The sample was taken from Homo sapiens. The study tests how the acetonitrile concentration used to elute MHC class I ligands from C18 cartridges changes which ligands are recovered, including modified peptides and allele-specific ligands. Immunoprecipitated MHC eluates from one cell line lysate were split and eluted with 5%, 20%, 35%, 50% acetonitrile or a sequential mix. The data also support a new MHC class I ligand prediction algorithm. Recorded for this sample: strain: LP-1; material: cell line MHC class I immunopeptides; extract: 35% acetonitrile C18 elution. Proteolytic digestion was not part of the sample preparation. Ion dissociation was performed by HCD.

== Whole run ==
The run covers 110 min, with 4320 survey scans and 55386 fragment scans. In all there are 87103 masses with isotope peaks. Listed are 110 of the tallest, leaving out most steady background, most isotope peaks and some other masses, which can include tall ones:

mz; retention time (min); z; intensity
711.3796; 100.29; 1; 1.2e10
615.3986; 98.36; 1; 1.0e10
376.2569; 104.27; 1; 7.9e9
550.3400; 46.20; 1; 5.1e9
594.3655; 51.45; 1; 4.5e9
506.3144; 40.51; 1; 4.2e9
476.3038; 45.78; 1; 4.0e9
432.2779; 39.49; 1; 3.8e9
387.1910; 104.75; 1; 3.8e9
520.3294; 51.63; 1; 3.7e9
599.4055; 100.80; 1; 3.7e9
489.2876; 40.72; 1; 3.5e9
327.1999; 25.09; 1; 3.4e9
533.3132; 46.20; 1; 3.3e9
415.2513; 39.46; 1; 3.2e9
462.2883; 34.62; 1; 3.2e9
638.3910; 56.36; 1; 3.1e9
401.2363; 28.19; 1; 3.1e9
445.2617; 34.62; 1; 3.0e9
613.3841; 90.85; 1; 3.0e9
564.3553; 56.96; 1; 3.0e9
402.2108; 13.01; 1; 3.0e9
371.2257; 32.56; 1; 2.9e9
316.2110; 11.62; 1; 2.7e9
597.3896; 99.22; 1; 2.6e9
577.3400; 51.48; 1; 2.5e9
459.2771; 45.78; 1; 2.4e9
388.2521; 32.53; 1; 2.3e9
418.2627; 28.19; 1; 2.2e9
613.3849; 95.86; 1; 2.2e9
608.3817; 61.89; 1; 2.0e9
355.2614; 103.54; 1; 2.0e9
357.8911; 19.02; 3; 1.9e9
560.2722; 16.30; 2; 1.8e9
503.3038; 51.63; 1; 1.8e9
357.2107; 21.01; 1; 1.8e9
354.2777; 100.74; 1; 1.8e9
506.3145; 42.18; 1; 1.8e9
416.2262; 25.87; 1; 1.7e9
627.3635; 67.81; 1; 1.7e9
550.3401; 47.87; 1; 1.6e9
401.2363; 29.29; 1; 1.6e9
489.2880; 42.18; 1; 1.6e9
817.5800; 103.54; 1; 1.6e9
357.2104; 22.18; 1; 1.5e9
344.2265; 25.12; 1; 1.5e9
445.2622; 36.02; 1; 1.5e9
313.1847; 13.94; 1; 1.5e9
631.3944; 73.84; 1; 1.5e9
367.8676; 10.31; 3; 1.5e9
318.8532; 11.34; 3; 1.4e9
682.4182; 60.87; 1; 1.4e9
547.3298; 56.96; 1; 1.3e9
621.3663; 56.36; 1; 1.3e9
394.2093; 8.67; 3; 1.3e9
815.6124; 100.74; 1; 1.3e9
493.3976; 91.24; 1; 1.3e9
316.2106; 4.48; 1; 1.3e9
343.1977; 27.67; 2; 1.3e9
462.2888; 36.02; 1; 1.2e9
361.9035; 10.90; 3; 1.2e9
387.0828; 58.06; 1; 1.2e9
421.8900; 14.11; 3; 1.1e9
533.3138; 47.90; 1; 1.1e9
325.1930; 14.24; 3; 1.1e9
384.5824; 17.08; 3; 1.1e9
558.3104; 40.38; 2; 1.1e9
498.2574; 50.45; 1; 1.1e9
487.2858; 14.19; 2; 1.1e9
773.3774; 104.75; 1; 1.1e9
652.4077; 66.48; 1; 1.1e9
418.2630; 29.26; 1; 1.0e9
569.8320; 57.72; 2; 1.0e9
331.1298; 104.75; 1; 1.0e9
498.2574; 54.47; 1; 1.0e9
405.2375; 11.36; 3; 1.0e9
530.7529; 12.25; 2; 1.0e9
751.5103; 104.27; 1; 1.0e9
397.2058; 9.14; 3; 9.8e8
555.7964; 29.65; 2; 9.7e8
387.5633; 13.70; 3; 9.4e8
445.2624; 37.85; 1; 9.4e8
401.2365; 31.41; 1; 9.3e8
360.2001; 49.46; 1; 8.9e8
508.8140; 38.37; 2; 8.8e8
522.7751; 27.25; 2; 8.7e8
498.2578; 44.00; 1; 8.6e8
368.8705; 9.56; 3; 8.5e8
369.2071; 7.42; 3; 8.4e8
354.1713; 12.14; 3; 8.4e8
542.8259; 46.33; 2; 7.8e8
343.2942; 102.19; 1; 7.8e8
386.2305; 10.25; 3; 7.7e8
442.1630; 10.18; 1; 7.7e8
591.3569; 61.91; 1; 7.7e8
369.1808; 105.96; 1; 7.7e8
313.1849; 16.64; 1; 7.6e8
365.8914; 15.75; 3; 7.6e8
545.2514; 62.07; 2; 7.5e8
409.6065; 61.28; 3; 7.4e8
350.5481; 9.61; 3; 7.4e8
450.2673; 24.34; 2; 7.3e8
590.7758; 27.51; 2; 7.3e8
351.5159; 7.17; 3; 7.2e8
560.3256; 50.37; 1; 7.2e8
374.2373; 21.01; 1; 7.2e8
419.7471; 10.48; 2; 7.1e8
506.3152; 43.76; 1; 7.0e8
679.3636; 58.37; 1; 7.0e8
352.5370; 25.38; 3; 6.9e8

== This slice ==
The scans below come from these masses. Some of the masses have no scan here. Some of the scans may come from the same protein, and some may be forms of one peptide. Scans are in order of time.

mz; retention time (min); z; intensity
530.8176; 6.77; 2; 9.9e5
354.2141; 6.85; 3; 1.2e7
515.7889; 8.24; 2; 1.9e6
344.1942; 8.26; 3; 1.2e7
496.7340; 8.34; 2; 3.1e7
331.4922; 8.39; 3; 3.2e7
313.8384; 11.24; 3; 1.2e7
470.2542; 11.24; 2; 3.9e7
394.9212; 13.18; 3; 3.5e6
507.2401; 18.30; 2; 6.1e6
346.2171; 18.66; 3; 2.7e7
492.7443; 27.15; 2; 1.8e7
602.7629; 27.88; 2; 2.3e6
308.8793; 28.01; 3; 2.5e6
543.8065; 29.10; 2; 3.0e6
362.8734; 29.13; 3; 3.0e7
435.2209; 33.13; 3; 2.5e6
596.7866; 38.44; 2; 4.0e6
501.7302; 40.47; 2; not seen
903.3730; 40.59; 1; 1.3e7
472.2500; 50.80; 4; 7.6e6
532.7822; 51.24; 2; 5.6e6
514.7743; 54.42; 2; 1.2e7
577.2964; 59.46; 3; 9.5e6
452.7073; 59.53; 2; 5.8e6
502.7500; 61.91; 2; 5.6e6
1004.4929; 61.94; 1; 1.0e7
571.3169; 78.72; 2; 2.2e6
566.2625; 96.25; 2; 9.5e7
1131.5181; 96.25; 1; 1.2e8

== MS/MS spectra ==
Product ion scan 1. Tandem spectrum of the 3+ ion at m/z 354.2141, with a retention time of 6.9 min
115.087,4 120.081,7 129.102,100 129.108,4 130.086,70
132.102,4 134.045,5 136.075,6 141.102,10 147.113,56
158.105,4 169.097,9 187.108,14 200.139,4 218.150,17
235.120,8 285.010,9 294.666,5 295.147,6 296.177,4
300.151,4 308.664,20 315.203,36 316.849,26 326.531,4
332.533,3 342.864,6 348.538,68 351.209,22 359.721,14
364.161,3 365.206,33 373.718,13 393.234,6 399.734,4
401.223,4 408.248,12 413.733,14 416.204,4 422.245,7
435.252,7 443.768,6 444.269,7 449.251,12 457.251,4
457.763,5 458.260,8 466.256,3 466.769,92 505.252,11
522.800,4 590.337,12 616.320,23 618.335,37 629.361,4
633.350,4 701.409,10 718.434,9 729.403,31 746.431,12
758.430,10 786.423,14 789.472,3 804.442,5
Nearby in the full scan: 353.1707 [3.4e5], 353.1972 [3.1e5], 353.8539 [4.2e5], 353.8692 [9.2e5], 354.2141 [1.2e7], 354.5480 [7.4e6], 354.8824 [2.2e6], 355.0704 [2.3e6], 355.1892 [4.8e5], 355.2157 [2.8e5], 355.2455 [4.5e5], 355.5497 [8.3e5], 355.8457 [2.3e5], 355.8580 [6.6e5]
What each peak is: 147.113 -> y(1)+, 218.150 -> y(2)+, 315.203 -> y(3)+, 158.105 -> y(3)++, 629.361 -> y(6)+, 393.234 -> y(7)++, 466.769 -> y(8)++, 633.350 -> b(5)+, 746.431 -> b(6)+, 373.718 -> b(6)++, 422.245 -> b(7)++, 457.763 -> b(8)++, 129.102 -> y(1)-H2O+, 130.086 -> y(1)-NH3+, 200.139 -> y(2)-H2O+, 458.260 -> y(8)-NH3++, 616.320 -> b(5)-NH3+, 308.664 -> b(5)-NH3++, 729.403 -> b(6)-NH3+, 365.206 -> b(6)-NH3++, 413.733 -> b(7)-NH3++, 449.251 -> b(8)-NH3++, 718.434 -> a(6)+, 348.538 -> parent-NH3+++, 141.102 -> internal PA-CO, 169.097 -> internal PA, 505.252 -> internal FRSN, 120.081 -> Imm-F
Hits: {"KFRSNLPAK": 0.99}

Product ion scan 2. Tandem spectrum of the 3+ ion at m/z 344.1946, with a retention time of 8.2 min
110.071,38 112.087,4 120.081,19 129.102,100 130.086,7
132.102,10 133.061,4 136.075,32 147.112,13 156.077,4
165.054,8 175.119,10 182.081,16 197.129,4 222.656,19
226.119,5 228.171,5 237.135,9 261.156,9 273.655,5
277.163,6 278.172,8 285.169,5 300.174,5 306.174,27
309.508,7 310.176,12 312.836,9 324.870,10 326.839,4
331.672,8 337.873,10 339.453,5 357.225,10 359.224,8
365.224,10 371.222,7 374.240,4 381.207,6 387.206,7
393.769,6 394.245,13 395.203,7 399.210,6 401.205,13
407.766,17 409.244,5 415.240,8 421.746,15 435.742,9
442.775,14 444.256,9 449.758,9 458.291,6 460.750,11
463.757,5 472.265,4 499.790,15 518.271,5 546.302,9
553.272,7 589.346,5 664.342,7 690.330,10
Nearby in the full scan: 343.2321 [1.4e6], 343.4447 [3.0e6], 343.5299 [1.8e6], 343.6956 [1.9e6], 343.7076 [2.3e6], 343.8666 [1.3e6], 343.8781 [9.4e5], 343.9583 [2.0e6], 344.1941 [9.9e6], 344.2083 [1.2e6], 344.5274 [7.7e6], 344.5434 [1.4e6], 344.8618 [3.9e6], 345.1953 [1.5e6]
What each peak is: 182.081 -> y(1)+, 310.176 -> y(2)+, 409.244 -> y(3)+, 546.302 -> y(4)+, 273.655 -> y(4)++, 394.245 -> y(6)++, 449.758 -> y(7)-H2O++, 110.071 -> Imm-H, 136.075 -> Imm-Y
Hits: {"NELKHVKY": 0.99}

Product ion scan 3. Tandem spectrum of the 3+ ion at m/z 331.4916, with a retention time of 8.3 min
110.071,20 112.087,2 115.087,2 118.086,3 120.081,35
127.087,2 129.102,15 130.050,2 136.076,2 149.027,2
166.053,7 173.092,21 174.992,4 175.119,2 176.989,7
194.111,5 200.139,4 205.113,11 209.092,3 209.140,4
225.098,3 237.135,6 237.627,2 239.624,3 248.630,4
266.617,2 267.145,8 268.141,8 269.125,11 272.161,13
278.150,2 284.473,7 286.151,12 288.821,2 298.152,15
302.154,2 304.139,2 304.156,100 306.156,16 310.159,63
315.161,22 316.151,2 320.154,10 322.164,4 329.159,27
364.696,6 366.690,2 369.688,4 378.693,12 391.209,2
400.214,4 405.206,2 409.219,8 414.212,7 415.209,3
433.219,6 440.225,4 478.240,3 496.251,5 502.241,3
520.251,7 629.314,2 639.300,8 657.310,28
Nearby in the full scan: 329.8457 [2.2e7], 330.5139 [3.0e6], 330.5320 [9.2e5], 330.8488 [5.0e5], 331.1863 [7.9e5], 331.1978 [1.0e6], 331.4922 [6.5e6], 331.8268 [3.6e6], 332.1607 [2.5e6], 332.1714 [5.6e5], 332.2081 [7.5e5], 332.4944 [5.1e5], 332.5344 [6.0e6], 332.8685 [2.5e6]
What each peak is: 166.053 -> y(1)+, 286.151 -> b(2)+, 433.219 -> b(3)+, 520.251 -> b(4)+, 657.310 -> b(5)+, 329.159 -> b(5)++, 378.693 -> b(6)++, 414.212 -> b(7)++, 173.092 -> y(2)-CH4SO+, 272.161 -> y(3)-CH4SO+, 409.219 -> y(4)-CH4SO+, 496.251 -> y(5)-CH4SO+, 268.141 -> b(2)-H2O+, 269.125 -> b(2)-NH3+, 415.209 -> b(3)-H2O+, 502.241 -> b(4)-H2O+, 639.300 -> b(5)-H2O+, 320.154 -> b(5)-H2O++, 369.688 -> b(6)-H2O++, 405.206 -> b(7)-H2O++, 629.314 -> a(5)+, 310.159 -> parent-CH4SO+++, 391.209 -> internal RFS, 110.071 -> Imm-H, 112.087 -> Imm-R-NH3, 120.081 -> Imm-F
Hits: {"ERFSHVAM(ox)": 0.99}

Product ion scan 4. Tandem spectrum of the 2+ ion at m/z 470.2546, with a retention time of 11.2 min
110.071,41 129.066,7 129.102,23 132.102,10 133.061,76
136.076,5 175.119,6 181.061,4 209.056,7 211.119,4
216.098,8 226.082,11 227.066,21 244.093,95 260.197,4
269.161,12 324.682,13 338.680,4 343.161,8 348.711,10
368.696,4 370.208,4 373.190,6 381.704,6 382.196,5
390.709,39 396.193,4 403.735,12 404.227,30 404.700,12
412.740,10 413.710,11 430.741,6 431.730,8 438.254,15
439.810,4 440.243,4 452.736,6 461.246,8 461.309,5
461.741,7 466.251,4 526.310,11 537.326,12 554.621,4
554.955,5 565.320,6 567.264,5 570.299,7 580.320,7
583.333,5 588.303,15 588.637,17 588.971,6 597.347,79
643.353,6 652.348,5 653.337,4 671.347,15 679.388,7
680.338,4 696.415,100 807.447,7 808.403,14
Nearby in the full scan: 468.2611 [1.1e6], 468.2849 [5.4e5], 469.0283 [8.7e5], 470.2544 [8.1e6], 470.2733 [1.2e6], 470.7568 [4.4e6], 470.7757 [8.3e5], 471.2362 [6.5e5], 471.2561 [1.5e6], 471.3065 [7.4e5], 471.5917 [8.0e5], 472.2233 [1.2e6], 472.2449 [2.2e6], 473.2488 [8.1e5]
What each peak is: 132.102 -> y(1)+, 269.161 -> y(2)+, 370.208 -> y(3)+, 526.310 -> y(4)+, 597.347 -> y(5)+, 696.415 -> y(6)+, 348.711 -> y(6)++, 412.740 -> y(7)++, 244.093 -> b(2)+, 343.161 -> b(3)+, 570.299 -> b(5)+, 671.347 -> b(6)+, 808.403 -> b(7)+, 580.320 -> y(5)-NH3+, 679.388 -> y(6)-NH3+, 807.447 -> y(7)-NH3+, 403.735 -> y(7)-H2O++, 404.227 -> y(7)-NH3++, 226.082 -> b(2)-H2O+, 227.066 -> b(2)-NH3+, 653.337 -> b(6)-H2O+, 216.098 -> a(2)+, 643.353 -> a(6)+, 461.246 -> parent-H2O++, 461.741 -> parent-NH3++, 466.251 -> internal ARTH, 110.071 -> Imm-H
Hits: {"DQVARTHL": 0.99}

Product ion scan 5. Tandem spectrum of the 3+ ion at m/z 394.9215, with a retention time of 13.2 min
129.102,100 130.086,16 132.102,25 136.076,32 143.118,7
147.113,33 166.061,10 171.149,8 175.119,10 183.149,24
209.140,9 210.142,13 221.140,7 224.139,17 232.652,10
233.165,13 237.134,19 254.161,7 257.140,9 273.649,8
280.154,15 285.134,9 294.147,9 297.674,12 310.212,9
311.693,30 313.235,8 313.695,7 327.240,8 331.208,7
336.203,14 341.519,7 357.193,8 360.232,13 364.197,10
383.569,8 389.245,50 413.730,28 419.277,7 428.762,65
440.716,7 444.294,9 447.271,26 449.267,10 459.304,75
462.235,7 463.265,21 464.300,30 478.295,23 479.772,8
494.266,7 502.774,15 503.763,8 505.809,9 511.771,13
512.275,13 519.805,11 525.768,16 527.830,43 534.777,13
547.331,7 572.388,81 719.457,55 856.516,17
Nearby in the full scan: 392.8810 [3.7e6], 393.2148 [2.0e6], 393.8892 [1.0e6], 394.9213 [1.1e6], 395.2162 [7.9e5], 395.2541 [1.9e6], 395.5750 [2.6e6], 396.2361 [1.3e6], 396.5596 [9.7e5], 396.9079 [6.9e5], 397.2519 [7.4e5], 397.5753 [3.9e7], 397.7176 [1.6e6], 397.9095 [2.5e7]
What each peak is: 147.113 -> y(1)+, 459.304 -> y(4)+, 572.388 -> y(5)+, 719.457 -> y(6)+, 360.232 -> y(6)++, 856.516 -> y(7)+, 428.762 -> y(7)++, 478.295 -> y(8)++, 527.830 -> y(9)++, 327.240 -> b(3)+, 464.300 -> b(4)+, 232.652 -> b(4)++, 129.102 -> y(1)-H2O+, 130.086 -> y(1)-NH3+, 310.212 -> b(3)-NH3+, 447.271 -> b(4)-NH3+, 224.139 -> b(4)-NH3++, 297.674 -> b(5)-NH3++, 389.245 -> parent-NH3+++, 209.140 -> internal VH-CO, 237.134 -> internal VH, 257.140 -> internal HF-CO, 285.134 -> internal HF, 336.203 -> internal VVH
Hits: {"KVVHFLGRVK": 0.99}

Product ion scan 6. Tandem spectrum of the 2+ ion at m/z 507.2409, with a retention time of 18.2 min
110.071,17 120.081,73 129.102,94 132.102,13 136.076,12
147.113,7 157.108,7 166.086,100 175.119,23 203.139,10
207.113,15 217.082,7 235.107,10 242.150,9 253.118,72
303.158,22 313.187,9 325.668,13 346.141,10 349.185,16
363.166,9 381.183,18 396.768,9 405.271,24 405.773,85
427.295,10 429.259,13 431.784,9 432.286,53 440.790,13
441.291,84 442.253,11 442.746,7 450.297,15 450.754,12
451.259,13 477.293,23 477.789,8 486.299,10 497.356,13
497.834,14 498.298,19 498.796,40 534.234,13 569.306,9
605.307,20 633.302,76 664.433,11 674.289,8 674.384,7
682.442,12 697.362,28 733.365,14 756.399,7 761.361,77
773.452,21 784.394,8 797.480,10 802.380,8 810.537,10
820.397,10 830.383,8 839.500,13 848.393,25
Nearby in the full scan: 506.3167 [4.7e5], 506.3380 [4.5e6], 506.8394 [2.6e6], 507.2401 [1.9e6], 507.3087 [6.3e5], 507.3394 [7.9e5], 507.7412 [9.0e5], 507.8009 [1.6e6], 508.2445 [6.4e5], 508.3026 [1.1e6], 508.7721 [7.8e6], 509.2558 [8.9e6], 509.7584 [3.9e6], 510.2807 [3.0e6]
What each peak is: 166.086 -> y(1)+, 253.118 -> y(2)+, 534.234 -> b(4)+, 633.302 -> b(5)+, 761.361 -> b(6)+, 848.393 -> b(7)+, 235.107 -> y(2)-H2O+, 363.166 -> y(3)-H2O+, 569.306 -> b(5)-CH4SO+, 697.362 -> b(6)-CH4SO+, 784.394 -> b(7)-CH4SO+, 830.383 -> b(7)-H2O+, 605.307 -> a(5)+, 733.365 -> a(6)+, 820.397 -> a(7)+, 120.081 -> Imm-F
Hits: {"M(ox)ERTVQSF": 0.60, "PSWYVQSF": 0.35}

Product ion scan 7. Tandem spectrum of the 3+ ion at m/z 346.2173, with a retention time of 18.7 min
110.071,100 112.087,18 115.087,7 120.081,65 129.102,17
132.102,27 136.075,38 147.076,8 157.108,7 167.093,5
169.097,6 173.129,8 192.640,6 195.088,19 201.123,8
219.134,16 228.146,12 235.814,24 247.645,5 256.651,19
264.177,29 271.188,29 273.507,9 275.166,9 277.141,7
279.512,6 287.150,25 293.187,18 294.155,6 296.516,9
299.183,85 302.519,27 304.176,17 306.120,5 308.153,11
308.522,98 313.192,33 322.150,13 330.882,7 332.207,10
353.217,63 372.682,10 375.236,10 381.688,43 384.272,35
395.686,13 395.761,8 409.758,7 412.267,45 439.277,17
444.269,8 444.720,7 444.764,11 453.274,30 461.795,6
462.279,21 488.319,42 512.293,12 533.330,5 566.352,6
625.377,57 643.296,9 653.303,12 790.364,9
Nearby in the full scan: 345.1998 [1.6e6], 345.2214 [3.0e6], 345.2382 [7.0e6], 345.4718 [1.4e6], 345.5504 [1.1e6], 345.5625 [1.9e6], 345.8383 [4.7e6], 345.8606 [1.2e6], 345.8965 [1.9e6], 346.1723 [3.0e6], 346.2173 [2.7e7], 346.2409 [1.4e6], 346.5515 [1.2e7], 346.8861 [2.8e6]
What each peak is: 132.102 -> y(1)+, 219.134 -> y(2)+, 488.319 -> y(4)+, 625.377 -> y(5)+, 313.192 -> y(5)++, 228.146 -> b(2)+, 299.183 -> b(3)+, 412.267 -> b(4)+, 275.166 -> b(5)++, 353.217 -> b(6)++, 409.758 -> b(7)++, 453.274 -> b(8)++, 201.123 -> y(2)-H2O+, 444.269 -> b(8)-H2O++, 444.764 -> b(8)-NH3++, 271.188 -> a(3)+, 384.272 -> a(4)+, 110.071 -> Imm-H, 112.087 -> Imm-R-NH3
Hits: {"RAAIHRISL": 0.99}

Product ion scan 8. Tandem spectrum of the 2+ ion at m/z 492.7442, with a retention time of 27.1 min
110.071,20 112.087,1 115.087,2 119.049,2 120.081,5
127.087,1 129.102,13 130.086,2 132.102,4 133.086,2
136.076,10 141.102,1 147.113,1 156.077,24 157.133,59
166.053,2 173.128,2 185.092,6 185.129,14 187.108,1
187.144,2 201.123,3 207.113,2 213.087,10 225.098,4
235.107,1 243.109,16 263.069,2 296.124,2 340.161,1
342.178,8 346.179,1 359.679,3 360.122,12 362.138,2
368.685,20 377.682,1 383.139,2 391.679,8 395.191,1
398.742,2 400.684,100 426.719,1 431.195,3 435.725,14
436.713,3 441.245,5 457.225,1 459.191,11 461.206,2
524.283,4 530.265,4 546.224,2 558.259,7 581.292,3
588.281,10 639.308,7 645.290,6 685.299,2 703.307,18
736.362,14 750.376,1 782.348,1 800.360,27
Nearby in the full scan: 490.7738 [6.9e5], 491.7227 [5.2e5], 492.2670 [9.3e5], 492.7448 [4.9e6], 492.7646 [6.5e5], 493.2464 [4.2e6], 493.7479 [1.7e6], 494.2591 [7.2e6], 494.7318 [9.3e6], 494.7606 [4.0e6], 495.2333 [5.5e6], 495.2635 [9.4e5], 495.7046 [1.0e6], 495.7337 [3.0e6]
What each peak is: 156.077 -> y(1)+, 243.109 -> y(2)+, 342.178 -> y(3)+, 441.245 -> y(4)+, 588.281 -> y(5)+, 703.307 -> y(6)+, 800.360 -> y(7)+, 400.684 -> y(7)++, 457.225 -> y(8)++, 185.129 -> b(2)+, 225.098 -> y(2)-H2O+, 524.283 -> y(5)-CH4SO+, 639.308 -> y(6)-CH4SO+, 685.299 -> y(6)-H2O+, 736.362 -> y(7)-CH4SO+, 782.348 -> y(7)-H2O+, 368.685 -> y(7)-CH4SO++, 391.679 -> y(7)-H2O++, 157.133 -> a(2)+, 185.092 -> internal PD-CO, 187.108 -> internal VS, 213.087 -> internal PD, 263.069 -> internal DM(ox), 346.179 -> internal M(ox)VV, 360.122 -> internal PDM(ox), 362.138 -> internal DM(ox)V, 459.191 -> internal PDM(ox)V, 461.206 -> internal DM(ox)VV, 558.259 -> internal PDM(ox)VV, 645.290 -> internal PDM(ox)VVS, 110.071 -> Imm-H
Hits: {"ALPDM(ox)VVSH": 0.99}

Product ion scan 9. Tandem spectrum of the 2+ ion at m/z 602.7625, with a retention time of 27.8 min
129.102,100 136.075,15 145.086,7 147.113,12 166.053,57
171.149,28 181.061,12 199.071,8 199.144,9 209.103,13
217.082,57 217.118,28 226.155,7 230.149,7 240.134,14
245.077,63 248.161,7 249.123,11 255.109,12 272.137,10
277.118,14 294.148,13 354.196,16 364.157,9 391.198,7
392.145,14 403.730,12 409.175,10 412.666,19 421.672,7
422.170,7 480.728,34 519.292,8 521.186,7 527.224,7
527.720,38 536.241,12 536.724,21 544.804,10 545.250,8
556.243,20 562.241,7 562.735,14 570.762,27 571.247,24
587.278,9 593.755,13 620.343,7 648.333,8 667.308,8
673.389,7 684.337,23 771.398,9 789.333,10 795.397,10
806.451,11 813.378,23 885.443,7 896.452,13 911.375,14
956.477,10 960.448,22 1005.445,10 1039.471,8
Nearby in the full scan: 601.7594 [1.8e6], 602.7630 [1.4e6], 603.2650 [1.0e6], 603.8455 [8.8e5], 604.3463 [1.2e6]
What each peak is: 166.053 -> y(1)+, 294.148 -> y(2)+, 409.175 -> y(3)+, 556.243 -> y(4)+, 684.337 -> y(5)+, 813.378 -> y(6)+, 960.448 -> y(7)+, 480.728 -> y(7)++, 545.250 -> y(8)++, 245.077 -> b(2)+, 392.145 -> b(3)+, 521.186 -> b(4)+, 911.375 -> b(7)+, 1039.471 -> b(8)+, 230.149 -> y(2)-CH4SO+, 277.118 -> y(2)-NH3+, 620.343 -> y(5)-CH4SO+, 667.308 -> y(5)-NH3+, 896.452 -> y(7)-CH4SO+, 536.241 -> y(8)-H2O++, 217.082 -> a(2)+, 570.762 -> parent-CH4SO++, 593.755 -> parent-H2O++, 391.198 -> internal KFD, 519.292 -> internal KFDK
Hits: {"DEFEKFDKM(ox)": 0.99}

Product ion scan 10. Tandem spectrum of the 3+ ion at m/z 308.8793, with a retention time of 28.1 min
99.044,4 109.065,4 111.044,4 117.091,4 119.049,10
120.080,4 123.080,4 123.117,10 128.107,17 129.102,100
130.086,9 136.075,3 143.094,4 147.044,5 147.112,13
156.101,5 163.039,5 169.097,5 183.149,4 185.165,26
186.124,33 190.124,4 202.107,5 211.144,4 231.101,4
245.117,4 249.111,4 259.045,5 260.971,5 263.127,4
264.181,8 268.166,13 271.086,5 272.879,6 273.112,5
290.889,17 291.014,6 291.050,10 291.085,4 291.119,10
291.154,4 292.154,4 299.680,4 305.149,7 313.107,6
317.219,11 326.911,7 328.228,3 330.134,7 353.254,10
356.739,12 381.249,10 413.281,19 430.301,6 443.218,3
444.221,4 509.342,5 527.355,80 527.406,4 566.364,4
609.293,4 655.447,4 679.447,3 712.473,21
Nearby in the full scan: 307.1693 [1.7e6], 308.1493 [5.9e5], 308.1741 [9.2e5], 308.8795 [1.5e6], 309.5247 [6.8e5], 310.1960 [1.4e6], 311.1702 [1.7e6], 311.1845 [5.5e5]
What each peak is: 147.112 -> y(1)+, 317.219 -> y(3)+, 430.301 -> y(4)+, 527.355 -> y(5)+, 264.181 -> y(5)++, 655.447 -> y(6)+, 328.228 -> y(6)++, 712.473 -> y(7)+, 356.739 -> y(7)++, 413.281 -> y(8)++, 129.102 -> y(1)-H2O+, 130.086 -> y(1)-NH3+, 381.249 -> b(4)-NH3+, 185.165 -> a(2)+, 268.166 -> internal PLG
Hits: {"VLGKPLGLK": 0.99}

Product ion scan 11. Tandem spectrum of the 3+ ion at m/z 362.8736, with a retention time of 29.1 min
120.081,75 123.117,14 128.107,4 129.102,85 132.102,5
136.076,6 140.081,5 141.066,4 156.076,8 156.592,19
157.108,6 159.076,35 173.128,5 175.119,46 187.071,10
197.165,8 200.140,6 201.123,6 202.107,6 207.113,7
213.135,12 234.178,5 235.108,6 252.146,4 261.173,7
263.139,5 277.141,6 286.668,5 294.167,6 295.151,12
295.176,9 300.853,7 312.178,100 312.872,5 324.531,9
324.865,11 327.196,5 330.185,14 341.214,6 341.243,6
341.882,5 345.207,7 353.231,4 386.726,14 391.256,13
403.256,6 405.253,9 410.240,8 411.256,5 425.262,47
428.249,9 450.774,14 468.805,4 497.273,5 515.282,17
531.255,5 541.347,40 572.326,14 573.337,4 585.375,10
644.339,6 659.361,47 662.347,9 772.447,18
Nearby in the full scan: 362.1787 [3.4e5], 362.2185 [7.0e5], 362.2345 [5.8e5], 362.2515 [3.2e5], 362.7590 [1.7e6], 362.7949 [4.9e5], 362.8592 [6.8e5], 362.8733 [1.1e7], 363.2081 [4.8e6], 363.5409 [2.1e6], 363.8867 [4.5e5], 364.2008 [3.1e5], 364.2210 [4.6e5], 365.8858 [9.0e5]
What each peak is: 175.119 -> y(1)+, 312.178 -> y(2)+, 156.592 -> y(2)++, 425.262 -> y(3)+, 213.135 -> y(3)++, 572.326 -> y(4)+, 286.668 -> y(4)++, 659.361 -> y(5)+, 330.185 -> y(5)++, 772.447 -> y(6)+, 386.726 -> y(6)++, 450.774 -> y(7)++, 300.853 -> y(7)+++, 324.531 -> y(8)+++, 187.071 -> b(2)+, 428.249 -> b(4)+, 515.282 -> b(5)+, 662.347 -> b(6)+, 157.108 -> y(1)-H2O+, 294.167 -> y(2)-H2O+, 295.151 -> y(2)-NH3+, 410.240 -> b(4)-H2O+, 497.273 -> b(5)-H2O+, 644.339 -> b(6)-H2O+, 159.076 -> a(2)+, 173.128 -> internal LS-CO, 200.140 -> internal AK, 201.123 -> internal LS, 207.113 -> internal SF-CO, 235.108 -> internal SF, 120.081 -> Imm-F
Hits: {"DAKLSFIHR": 0.99}

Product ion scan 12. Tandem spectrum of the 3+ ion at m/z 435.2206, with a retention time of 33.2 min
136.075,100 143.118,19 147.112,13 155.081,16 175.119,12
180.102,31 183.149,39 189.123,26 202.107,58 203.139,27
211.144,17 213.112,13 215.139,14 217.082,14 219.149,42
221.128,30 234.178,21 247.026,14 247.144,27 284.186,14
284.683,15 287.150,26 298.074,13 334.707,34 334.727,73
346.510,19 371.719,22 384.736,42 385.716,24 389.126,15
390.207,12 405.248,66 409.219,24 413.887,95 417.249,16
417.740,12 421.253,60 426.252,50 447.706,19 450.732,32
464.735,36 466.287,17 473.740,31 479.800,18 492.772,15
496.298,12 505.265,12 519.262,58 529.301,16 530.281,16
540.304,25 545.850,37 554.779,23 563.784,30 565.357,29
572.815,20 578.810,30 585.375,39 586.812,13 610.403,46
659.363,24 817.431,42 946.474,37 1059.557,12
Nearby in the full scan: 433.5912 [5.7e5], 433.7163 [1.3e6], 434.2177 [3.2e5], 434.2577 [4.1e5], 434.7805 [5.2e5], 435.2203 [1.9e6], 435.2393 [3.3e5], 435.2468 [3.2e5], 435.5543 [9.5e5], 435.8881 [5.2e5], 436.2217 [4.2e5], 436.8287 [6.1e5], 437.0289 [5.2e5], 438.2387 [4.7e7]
What each peak is: 203.139 -> y(2)+, 496.298 -> y(4)+, 659.363 -> y(5)+, 817.431 -> y(7)+, 409.219 -> y(7)++, 946.474 -> y(8)+, 473.740 -> y(8)++, 1059.557 -> y(9)+, 530.281 -> y(9)++, 578.810 -> y(10)++, 464.735 -> y(8)-H2O++, 413.887 -> parent-CH4SO+++, 136.075 -> Imm-Y
Hits: {"M(ox)PLESAYRHAL": 0.99}

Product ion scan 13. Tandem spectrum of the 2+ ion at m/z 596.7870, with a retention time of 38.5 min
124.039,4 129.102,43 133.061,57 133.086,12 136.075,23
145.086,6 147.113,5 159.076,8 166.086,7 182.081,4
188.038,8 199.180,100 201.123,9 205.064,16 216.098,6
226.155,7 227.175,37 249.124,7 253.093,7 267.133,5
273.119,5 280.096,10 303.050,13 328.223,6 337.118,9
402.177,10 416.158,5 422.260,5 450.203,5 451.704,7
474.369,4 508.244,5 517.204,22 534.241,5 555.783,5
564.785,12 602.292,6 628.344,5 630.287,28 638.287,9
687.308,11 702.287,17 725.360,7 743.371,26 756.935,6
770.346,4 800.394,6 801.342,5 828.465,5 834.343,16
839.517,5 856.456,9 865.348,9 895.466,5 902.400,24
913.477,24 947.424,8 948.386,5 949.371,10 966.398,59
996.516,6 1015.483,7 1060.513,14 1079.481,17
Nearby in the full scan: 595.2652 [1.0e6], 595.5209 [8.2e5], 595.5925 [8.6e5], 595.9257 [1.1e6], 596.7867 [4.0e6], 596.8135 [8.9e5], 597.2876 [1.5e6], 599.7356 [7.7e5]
What each peak is: 133.061 -> y(1)+, 280.096 -> y(2)+, 337.118 -> y(3)+, 450.203 -> y(4)+, 702.287 -> y(6)+, 865.348 -> y(7)+, 966.398 -> y(8)+, 1079.481 -> y(9)+, 227.175 -> b(2)+, 328.223 -> b(3)+, 628.344 -> b(5)+, 743.371 -> b(6)+, 856.456 -> b(7)+, 913.477 -> b(8)+, 1060.513 -> b(9)+, 216.098 -> y(2)-CH4SO+, 273.119 -> y(3)-CH4SO+, 638.287 -> y(6)-CH4SO+, 902.400 -> y(8)-CH4SO+, 948.386 -> y(8)-H2O+, 949.371 -> y(8)-NH3+, 1015.483 -> y(9)-CH4SO+, 725.360 -> b(6)-H2O+, 895.466 -> b(8)-H2O+, 996.516 -> b(9)-CH4SO+, 199.180 -> a(2)+, 828.465 -> a(7)+, 564.785 -> parent-CH4SO++, 205.064 -> internal GM(ox), 253.093 -> internal HD, 402.177 -> internal TYH, 416.158 -> internal YHD, 517.204 -> internal TYHD, 136.075 -> Imm-Y
Hits: {"ILTYHDIGM(ox)N": 0.99}

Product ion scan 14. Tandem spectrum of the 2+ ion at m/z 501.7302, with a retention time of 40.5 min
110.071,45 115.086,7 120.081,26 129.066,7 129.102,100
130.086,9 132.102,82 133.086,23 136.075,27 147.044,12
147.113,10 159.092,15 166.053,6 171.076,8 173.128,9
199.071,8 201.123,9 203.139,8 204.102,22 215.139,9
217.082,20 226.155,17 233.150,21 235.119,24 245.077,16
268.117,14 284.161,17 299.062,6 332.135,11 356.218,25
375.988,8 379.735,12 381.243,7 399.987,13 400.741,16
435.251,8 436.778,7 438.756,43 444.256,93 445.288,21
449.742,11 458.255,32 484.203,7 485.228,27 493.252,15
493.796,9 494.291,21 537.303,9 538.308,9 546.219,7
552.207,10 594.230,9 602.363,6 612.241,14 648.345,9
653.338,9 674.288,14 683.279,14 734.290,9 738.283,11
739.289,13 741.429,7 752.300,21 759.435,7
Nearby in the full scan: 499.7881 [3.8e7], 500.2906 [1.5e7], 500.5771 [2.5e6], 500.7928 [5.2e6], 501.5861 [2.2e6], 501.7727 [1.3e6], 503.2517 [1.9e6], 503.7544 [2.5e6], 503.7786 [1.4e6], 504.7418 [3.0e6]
What each peak is: 132.102 -> y(1)+, 233.150 -> y(2)+, 235.119 -> b(2)+, 612.241 -> b(5)+, 683.279 -> b(6)+, 215.139 -> y(2)-H2O+, 332.135 -> b(3)-H2O+, 594.230 -> b(5)-H2O+, 752.300 -> b(7)-H2O+, 546.219 -> internal PDFDA, 110.071 -> Imm-H, 120.081 -> Imm-F
Hits: {"HPDFDASTL": 0.99}

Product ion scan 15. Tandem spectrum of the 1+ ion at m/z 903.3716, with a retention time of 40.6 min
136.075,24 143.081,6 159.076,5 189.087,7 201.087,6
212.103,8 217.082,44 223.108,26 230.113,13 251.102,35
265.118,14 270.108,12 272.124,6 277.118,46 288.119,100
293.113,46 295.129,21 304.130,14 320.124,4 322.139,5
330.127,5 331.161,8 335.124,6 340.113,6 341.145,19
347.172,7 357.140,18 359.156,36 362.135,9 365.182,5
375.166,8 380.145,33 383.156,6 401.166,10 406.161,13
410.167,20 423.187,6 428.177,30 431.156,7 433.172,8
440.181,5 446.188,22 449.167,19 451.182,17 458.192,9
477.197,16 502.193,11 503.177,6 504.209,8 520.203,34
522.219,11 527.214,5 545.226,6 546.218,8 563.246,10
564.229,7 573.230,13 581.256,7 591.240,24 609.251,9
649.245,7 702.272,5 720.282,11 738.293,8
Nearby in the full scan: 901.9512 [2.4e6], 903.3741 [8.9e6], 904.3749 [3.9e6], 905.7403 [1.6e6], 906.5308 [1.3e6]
What each peak is: 295.129 -> y(2)+, 458.192 -> y(3)+, 545.226 -> y(4)+, 217.082 -> b(2)+, 288.119 -> b(3)+, 359.156 -> b(4)+, 446.188 -> b(5)+, 609.251 -> b(6)+, 738.293 -> b(7)+, 277.118 -> y(2)-H2O+, 440.181 -> y(3)-H2O+, 527.214 -> y(4)-H2O+, 341.145 -> b(4)-H2O+, 428.177 -> b(5)-H2O+, 591.240 -> b(6)-H2O+, 720.282 -> b(7)-H2O+, 189.087 -> a(2)+, 331.161 -> a(4)+, 581.256 -> a(6)+, 212.103 -> internal AAS-H2O, 230.113 -> internal AAS, 272.124 -> internal EAA, 304.130 -> internal ASY-H2O, 322.139 -> internal ASY, 362.135 -> internal SYE-H2O, 380.145 -> internal SYE, 451.182 -> internal ASYE, 136.075 -> Imm-Y
Hits: {"SEAASYEF": 0.99}

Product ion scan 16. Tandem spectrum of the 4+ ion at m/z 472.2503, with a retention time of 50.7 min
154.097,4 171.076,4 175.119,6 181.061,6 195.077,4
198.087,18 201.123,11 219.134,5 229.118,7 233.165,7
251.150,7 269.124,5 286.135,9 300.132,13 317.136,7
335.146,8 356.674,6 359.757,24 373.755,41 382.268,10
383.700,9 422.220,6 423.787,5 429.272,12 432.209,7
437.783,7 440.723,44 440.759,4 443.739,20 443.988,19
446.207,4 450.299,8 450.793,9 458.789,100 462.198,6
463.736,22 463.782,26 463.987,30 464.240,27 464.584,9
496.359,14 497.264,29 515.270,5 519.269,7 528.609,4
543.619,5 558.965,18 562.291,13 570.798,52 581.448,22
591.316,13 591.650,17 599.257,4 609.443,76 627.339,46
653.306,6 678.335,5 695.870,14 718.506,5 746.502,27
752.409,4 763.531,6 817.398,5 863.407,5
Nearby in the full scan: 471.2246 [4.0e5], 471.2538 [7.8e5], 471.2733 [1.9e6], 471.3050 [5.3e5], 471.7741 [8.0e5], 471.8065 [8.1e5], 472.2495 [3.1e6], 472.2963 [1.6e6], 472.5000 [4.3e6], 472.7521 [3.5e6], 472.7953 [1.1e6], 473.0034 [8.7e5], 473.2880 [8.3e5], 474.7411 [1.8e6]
What each peak is: 175.119 -> y(1)+, 383.700 -> y(6)++, 440.723 -> y(7)++, 497.264 -> y(8)++, 570.798 -> y(9)++, 627.339 -> y(10)++, 695.870 -> y(11)++, 752.409 -> y(12)++, 558.965 -> y(14)+++, 591.316 -> y(15)+++, 443.739 -> y(15)++++, 269.124 -> b(3)+, 515.270 -> y(4)-NH3+, 678.335 -> y(5)-NH3+, 863.407 -> y(7)-NH3+, 432.209 -> y(7)-NH3++, 195.077 -> b(2)-NH3+, 519.269 -> internal PGNLH, 443.988 -> y(15)++++ iso1, 591.650 -> y(15)+++ iso1
Hits: {"NPGNLHLFINAYNSRR": 0.99}

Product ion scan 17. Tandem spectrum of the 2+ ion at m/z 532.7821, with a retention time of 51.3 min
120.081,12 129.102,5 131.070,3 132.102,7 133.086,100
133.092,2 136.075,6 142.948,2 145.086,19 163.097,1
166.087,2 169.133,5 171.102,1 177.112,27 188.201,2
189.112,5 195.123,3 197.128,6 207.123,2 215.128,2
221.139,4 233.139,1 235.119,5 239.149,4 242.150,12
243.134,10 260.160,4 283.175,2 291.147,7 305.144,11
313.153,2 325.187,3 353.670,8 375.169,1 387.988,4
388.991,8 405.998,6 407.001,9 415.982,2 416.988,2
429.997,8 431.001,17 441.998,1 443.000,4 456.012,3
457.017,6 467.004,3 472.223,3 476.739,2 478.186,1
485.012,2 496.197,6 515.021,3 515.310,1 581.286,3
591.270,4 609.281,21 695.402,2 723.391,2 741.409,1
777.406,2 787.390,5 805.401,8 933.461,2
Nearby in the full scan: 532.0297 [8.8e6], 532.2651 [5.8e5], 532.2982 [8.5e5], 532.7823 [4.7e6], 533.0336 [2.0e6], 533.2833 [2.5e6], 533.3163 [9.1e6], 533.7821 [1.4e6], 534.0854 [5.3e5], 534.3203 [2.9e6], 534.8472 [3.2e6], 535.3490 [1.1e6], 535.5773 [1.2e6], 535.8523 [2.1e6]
What each peak is: 132.102 -> y(1)+, 260.160 -> y(2)+, 235.119 -> b(2)+, 496.197 -> b(4)+, 609.281 -> b(5)+, 305.144 -> b(5)++, 353.670 -> b(6)++, 805.401 -> b(7)+, 933.461 -> b(8)+, 242.150 -> y(2)-H2O+, 243.134 -> y(2)-NH3+, 478.186 -> b(4)-H2O+, 591.270 -> b(5)-H2O+, 787.390 -> b(7)-H2O+, 207.123 -> a(2)+, 581.286 -> a(5)+, 777.406 -> a(7)+, 325.187 -> internal NLP, 375.169 -> internal M(ox)NL, 472.223 -> internal PM(ox)NL
Hits: {"HPM(ox)NLPVQL": 0.99}

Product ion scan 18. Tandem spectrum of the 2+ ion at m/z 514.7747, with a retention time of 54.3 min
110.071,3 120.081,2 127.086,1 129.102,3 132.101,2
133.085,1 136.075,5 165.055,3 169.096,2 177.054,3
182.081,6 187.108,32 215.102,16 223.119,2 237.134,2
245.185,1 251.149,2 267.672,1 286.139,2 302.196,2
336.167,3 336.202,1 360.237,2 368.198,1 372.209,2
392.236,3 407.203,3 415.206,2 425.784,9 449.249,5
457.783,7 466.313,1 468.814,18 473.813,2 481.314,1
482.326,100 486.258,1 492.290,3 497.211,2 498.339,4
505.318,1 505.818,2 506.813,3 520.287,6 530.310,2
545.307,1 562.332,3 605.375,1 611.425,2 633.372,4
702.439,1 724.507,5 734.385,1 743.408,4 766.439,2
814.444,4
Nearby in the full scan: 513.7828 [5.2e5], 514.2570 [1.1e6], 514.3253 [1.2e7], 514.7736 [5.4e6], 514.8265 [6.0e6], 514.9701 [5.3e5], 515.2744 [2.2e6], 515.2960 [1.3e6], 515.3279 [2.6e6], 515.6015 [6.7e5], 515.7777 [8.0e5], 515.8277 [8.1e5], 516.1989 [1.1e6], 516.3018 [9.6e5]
What each peak is: 182.081 -> y(1)+, 545.307 -> y(4)+, 743.408 -> y(6)+, 372.209 -> y(6)++, 814.444 -> y(7)+, 215.102 -> b(2)+, 286.139 -> b(3)+, 734.385 -> b(7)+, 187.108 -> a(2)+, 336.167 -> internal PTH, 407.203 -> internal APTH, 449.249 -> internal PTHI, 562.332 -> internal PTHIL, 110.071 -> Imm-H, 136.075 -> Imm-Y
Hits: {"DVAPTHILY": 0.99}

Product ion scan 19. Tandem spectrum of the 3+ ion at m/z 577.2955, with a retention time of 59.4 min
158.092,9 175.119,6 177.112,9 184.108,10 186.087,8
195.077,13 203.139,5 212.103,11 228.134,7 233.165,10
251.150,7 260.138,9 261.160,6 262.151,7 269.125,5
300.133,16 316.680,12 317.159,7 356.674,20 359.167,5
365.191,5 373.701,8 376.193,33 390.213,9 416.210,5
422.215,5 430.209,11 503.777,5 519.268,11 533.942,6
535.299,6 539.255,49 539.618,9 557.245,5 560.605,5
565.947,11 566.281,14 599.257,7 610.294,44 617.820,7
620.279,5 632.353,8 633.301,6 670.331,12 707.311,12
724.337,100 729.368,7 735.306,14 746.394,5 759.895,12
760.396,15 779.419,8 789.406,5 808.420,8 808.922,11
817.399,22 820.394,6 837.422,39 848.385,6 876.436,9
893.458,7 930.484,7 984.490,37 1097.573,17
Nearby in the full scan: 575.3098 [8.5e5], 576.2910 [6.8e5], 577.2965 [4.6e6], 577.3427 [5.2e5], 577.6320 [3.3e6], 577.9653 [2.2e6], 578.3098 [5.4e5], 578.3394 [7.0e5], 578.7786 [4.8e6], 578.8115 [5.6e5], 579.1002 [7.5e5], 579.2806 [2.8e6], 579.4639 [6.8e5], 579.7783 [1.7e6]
Against scan 16, the neutral mass is about 156.11 Da lighter. Recurring here: scan 16's b(3)+ and y(1)+. Moved by the same mass, divided by the ion's charge: that scan's y(11)++ to 617.820 (y(10)++ here).
What each peak is: 175.119 -> y(1)+, 262.151 -> y(2)+, 376.193 -> y(3)+, 539.255 -> y(4)+, 610.294 -> y(5)+, 724.337 -> y(6)+, 837.422 -> y(7)+, 984.490 -> y(8)+, 1097.573 -> y(9)+, 617.820 -> y(10)++, 759.895 -> y(13)++, 808.420 -> y(14)++, 212.103 -> b(2)+, 269.125 -> b(3)+, 317.159 -> b(6)++, 746.394 -> b(7)+, 373.701 -> b(7)++, 893.458 -> b(8)+, 503.777 -> b(9)++, 158.092 -> y(1)-NH3+, 359.167 -> y(3)-NH3+, 707.311 -> y(6)-NH3+, 820.394 -> y(7)-NH3+, 195.077 -> b(2)-NH3+, 729.368 -> b(7)-NH3+, 365.191 -> b(7)-NH3++, 876.436 -> b(8)-NH3+, 184.108 -> a(2)+, 186.087 -> internal NA, 228.134 -> internal NL, 233.165 -> internal LF-CO, 251.150 -> internal LH, 261.160 -> internal LF, 422.215 -> internal GNLH, 519.268 -> internal PGNLH, 632.353 -> internal PGNLHL, 760.396 -> y(13)++ iso1, 808.922 -> y(14)++ iso1
Hits: {"NPGNLHLFINAYNSR": 0.99}

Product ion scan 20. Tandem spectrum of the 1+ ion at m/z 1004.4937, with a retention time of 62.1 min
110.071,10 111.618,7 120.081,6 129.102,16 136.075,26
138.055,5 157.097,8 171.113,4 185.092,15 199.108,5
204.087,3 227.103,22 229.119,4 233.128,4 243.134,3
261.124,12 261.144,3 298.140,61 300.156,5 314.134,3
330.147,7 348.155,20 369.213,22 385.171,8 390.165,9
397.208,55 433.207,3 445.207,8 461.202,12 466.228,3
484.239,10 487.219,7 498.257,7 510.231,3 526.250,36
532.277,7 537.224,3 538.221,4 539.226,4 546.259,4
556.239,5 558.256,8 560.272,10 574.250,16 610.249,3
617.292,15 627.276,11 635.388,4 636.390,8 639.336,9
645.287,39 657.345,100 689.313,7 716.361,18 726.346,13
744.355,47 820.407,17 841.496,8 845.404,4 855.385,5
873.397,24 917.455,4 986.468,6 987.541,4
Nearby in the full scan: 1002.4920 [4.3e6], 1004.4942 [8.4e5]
What each peak is: 261.144 -> y(2)+, 657.345 -> y(6)+, 820.407 -> y(7)+, 917.455 -> y(8)+, 185.092 -> b(2)+, 348.155 -> b(3)+, 445.207 -> b(4)+, 574.250 -> b(5)+, 645.287 -> b(6)+, 744.355 -> b(7)+, 873.397 -> b(8)+, 243.134 -> y(2)-H2O+, 639.336 -> y(6)-H2O+, 556.239 -> b(5)-H2O+, 627.276 -> b(6)-H2O+, 726.346 -> b(7)-H2O+, 855.385 -> b(8)-H2O+, 157.097 -> a(2)+, 546.259 -> a(5)+, 617.292 -> a(6)+, 716.361 -> a(7)+, 845.404 -> a(8)+, 171.113 -> internal AV, 199.108 -> internal PE-CO, 227.103 -> internal PE, 229.119 -> internal VE, 233.128 -> internal PY-CO, 261.124 -> internal PY, 298.140 -> internal PEA, 300.156 -> internal EAV, 390.165 -> internal YPE, 397.208 -> internal PEAV, 461.202 -> internal YPEA, 487.219 -> internal PYPE, 526.250 -> internal PEAVE, 558.256 -> internal PYPEA, 136.075 -> Imm-Y
Hits: {"SPYPEAVEL": 0.99}

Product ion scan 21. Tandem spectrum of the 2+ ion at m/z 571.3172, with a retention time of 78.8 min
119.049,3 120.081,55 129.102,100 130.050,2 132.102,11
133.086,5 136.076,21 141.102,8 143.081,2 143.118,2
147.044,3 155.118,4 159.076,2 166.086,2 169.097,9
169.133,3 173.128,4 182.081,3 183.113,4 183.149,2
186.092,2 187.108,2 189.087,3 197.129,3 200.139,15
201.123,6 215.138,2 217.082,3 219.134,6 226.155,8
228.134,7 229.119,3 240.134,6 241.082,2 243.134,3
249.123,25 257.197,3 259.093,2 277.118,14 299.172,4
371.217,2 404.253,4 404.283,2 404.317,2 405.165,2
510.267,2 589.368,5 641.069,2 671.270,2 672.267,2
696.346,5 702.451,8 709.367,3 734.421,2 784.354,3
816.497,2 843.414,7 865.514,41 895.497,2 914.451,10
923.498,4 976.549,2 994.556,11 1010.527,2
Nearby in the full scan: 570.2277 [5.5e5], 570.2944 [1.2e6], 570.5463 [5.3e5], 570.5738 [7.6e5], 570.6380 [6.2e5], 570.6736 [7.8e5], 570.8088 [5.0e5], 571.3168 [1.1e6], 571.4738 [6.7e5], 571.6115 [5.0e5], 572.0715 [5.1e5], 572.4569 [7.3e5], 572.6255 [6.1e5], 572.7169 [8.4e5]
What each peak is: 132.102 -> y(1)+, 219.134 -> y(2)+, 589.368 -> y(5)+, 702.451 -> y(6)+, 865.514 -> y(7)+, 994.556 -> y(8)+, 277.118 -> b(2)+, 709.367 -> b(5)+, 923.498 -> b(7)+, 1010.527 -> b(8)+, 201.123 -> y(2)-H2O+, 976.549 -> y(8)-H2O+, 249.123 -> a(2)+, 189.087 -> internal TS, 197.129 -> internal LT-H2O, 215.138 -> internal LT, 120.081 -> Imm-F, 136.076 -> Imm-Y
Hits: {"FEYLRLTSL": 0.99}

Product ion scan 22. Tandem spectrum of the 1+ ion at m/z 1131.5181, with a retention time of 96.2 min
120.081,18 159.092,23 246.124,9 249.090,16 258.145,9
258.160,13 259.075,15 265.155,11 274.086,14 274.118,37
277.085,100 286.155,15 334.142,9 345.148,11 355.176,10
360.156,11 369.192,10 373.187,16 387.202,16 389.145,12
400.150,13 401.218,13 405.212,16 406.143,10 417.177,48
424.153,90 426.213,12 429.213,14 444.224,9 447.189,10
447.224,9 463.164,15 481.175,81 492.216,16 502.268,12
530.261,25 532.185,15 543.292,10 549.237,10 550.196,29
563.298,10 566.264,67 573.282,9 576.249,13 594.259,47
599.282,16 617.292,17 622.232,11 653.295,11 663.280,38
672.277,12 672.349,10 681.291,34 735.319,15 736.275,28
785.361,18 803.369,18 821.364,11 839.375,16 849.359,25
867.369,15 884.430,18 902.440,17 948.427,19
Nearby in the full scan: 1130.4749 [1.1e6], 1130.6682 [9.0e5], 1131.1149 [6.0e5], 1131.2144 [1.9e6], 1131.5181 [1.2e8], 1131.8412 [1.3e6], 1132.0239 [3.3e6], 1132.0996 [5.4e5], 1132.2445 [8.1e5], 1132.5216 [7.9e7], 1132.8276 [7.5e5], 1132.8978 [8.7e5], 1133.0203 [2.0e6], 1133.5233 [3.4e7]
What each peak is: 265.155 -> y(2)+, 277.085 -> b(2)+, 424.153 -> b(3)+, 481.175 -> b(4)+, 594.259 -> b(5)+, 681.291 -> b(6)+, 867.369 -> b(7)+, 360.156 -> b(3)-CH4SO+, 417.177 -> b(4)-CH4SO+, 463.164 -> b(4)-H2O+, 530.261 -> b(5)-CH4SO+, 576.249 -> b(5)-H2O+, 617.292 -> b(6)-CH4SO+, 663.280 -> b(6)-H2O+, 803.369 -> b(7)-CH4SO+, 849.359 -> b(7)-H2O+, 902.440 -> b(8)-CH4SO+, 948.427 -> b(8)-H2O+, 249.090 -> a(2)+, 566.264 -> a(5)+, 653.295 -> a(6)+, 839.375 -> a(7)+, 246.124 -> internal SW-CO, 258.145 -> internal GLS, 258.160 -> internal WV-CO, 274.118 -> internal SW, 286.155 -> internal WV, 334.142 -> internal EFG, 355.176 -> internal SWV-H2O, 369.192 -> internal LSW-H2O, 373.187 -> internal SWV, 387.202 -> internal LSW, 405.212 -> internal FGLS, 444.224 -> internal GLSW, 447.224 -> internal EFGL, 120.081 -> Imm-F, 159.092 -> Imm-W
Hits: {"M(ox)EFGLSWVF": 0.99}

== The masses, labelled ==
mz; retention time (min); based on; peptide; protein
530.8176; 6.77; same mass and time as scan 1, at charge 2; KFRSNLPAK; RPL35A
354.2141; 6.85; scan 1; KFRSNLPAK; RPL35A
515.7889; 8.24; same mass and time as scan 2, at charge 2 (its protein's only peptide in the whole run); NELKHVKY; SMAD4 (rests on one peptide)
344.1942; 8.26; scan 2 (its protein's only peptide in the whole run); NELKHVKY; SMAD4 (rests on one peptide)
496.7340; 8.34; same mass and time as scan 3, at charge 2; ERFSHVAM(ox); CNOT9
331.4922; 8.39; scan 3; ERFSHVAM(ox); CNOT9
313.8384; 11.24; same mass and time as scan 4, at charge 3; DQVARTHL; NSDHL
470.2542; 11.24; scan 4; DQVARTHL; NSDHL
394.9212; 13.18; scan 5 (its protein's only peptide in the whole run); KVVHFLGRVK; GYG1 (rests on one peptide)
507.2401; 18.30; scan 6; M(ox)ERTVQSF (uncertain); NSDHL, if the peptide is right
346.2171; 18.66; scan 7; RAAIHRISL; LRP5
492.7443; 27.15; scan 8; ALPDM(ox)VVSH; NDRG1
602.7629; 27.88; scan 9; DEFEKFDKM(ox); DHX33
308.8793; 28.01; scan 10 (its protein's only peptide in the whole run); VLGKPLGLK; DDX49 (rests on one peptide)
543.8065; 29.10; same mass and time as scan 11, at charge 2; DAKLSFIHR; LRP5
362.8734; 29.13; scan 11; DAKLSFIHR; LRP5
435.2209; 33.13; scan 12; M(ox)PLESAYRHAL; CRTAP
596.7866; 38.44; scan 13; ILTYHDIGM(ox)N; NDRG1
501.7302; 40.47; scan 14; HPDFDASTL; MSH6
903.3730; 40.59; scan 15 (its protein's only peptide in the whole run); SEAASYEF; DRG2 (rests on one peptide)
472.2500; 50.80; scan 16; NPGNLHLFINAYNSRR; NDRG1
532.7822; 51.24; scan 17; HPM(ox)NLPVQL; ZYG11B
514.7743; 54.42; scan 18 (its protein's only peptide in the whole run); DVAPTHILY; NOL9 (rests on one peptide)
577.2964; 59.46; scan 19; NPGNLHLFINAYNSR; NDRG1
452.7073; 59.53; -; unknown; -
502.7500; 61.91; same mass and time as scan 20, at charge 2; SPYPEAVEL; DHX33
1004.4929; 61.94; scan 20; SPYPEAVEL; DHX33
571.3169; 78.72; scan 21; FEYLRLTSL; CNOT9
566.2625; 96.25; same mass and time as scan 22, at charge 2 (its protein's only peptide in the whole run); M(ox)EFGLSWVF; IGHV3-30-5 (or a close relative) (rests on one peptide)
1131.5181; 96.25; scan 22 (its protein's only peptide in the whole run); M(ox)EFGLSWVF; IGHV3-30-5 (or a close relative) (rests on one peptide)

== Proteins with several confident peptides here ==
- Scans 3 and 21: 2 peptides of CCR4-NOT transcription complex subunit 9 (CNOT9, Q92600). These scans cover residues 132-140 and 204-211 of its 299 residues.
- Scans 7 and 11: 2 peptides of Low-density lipoprotein receptor-related protein 5 (LRP5, O75197). These scans cover residues 213-221 and 652-660 of its 1615 residues.
- Scans 8, 13, 16 and 19: 4 peptides of Protein NDRG1 (NDRG1, Q92597). These scans cover residues 59-68, 186-194 and 220-235 of its 394 residues.
- Scans 9 and 20: 2 peptides of ATP-dependent RNA helicase DHX33 (DHX33, Q9H6R0). These scans cover residues 61-69 and 421-429 of its 707 residues.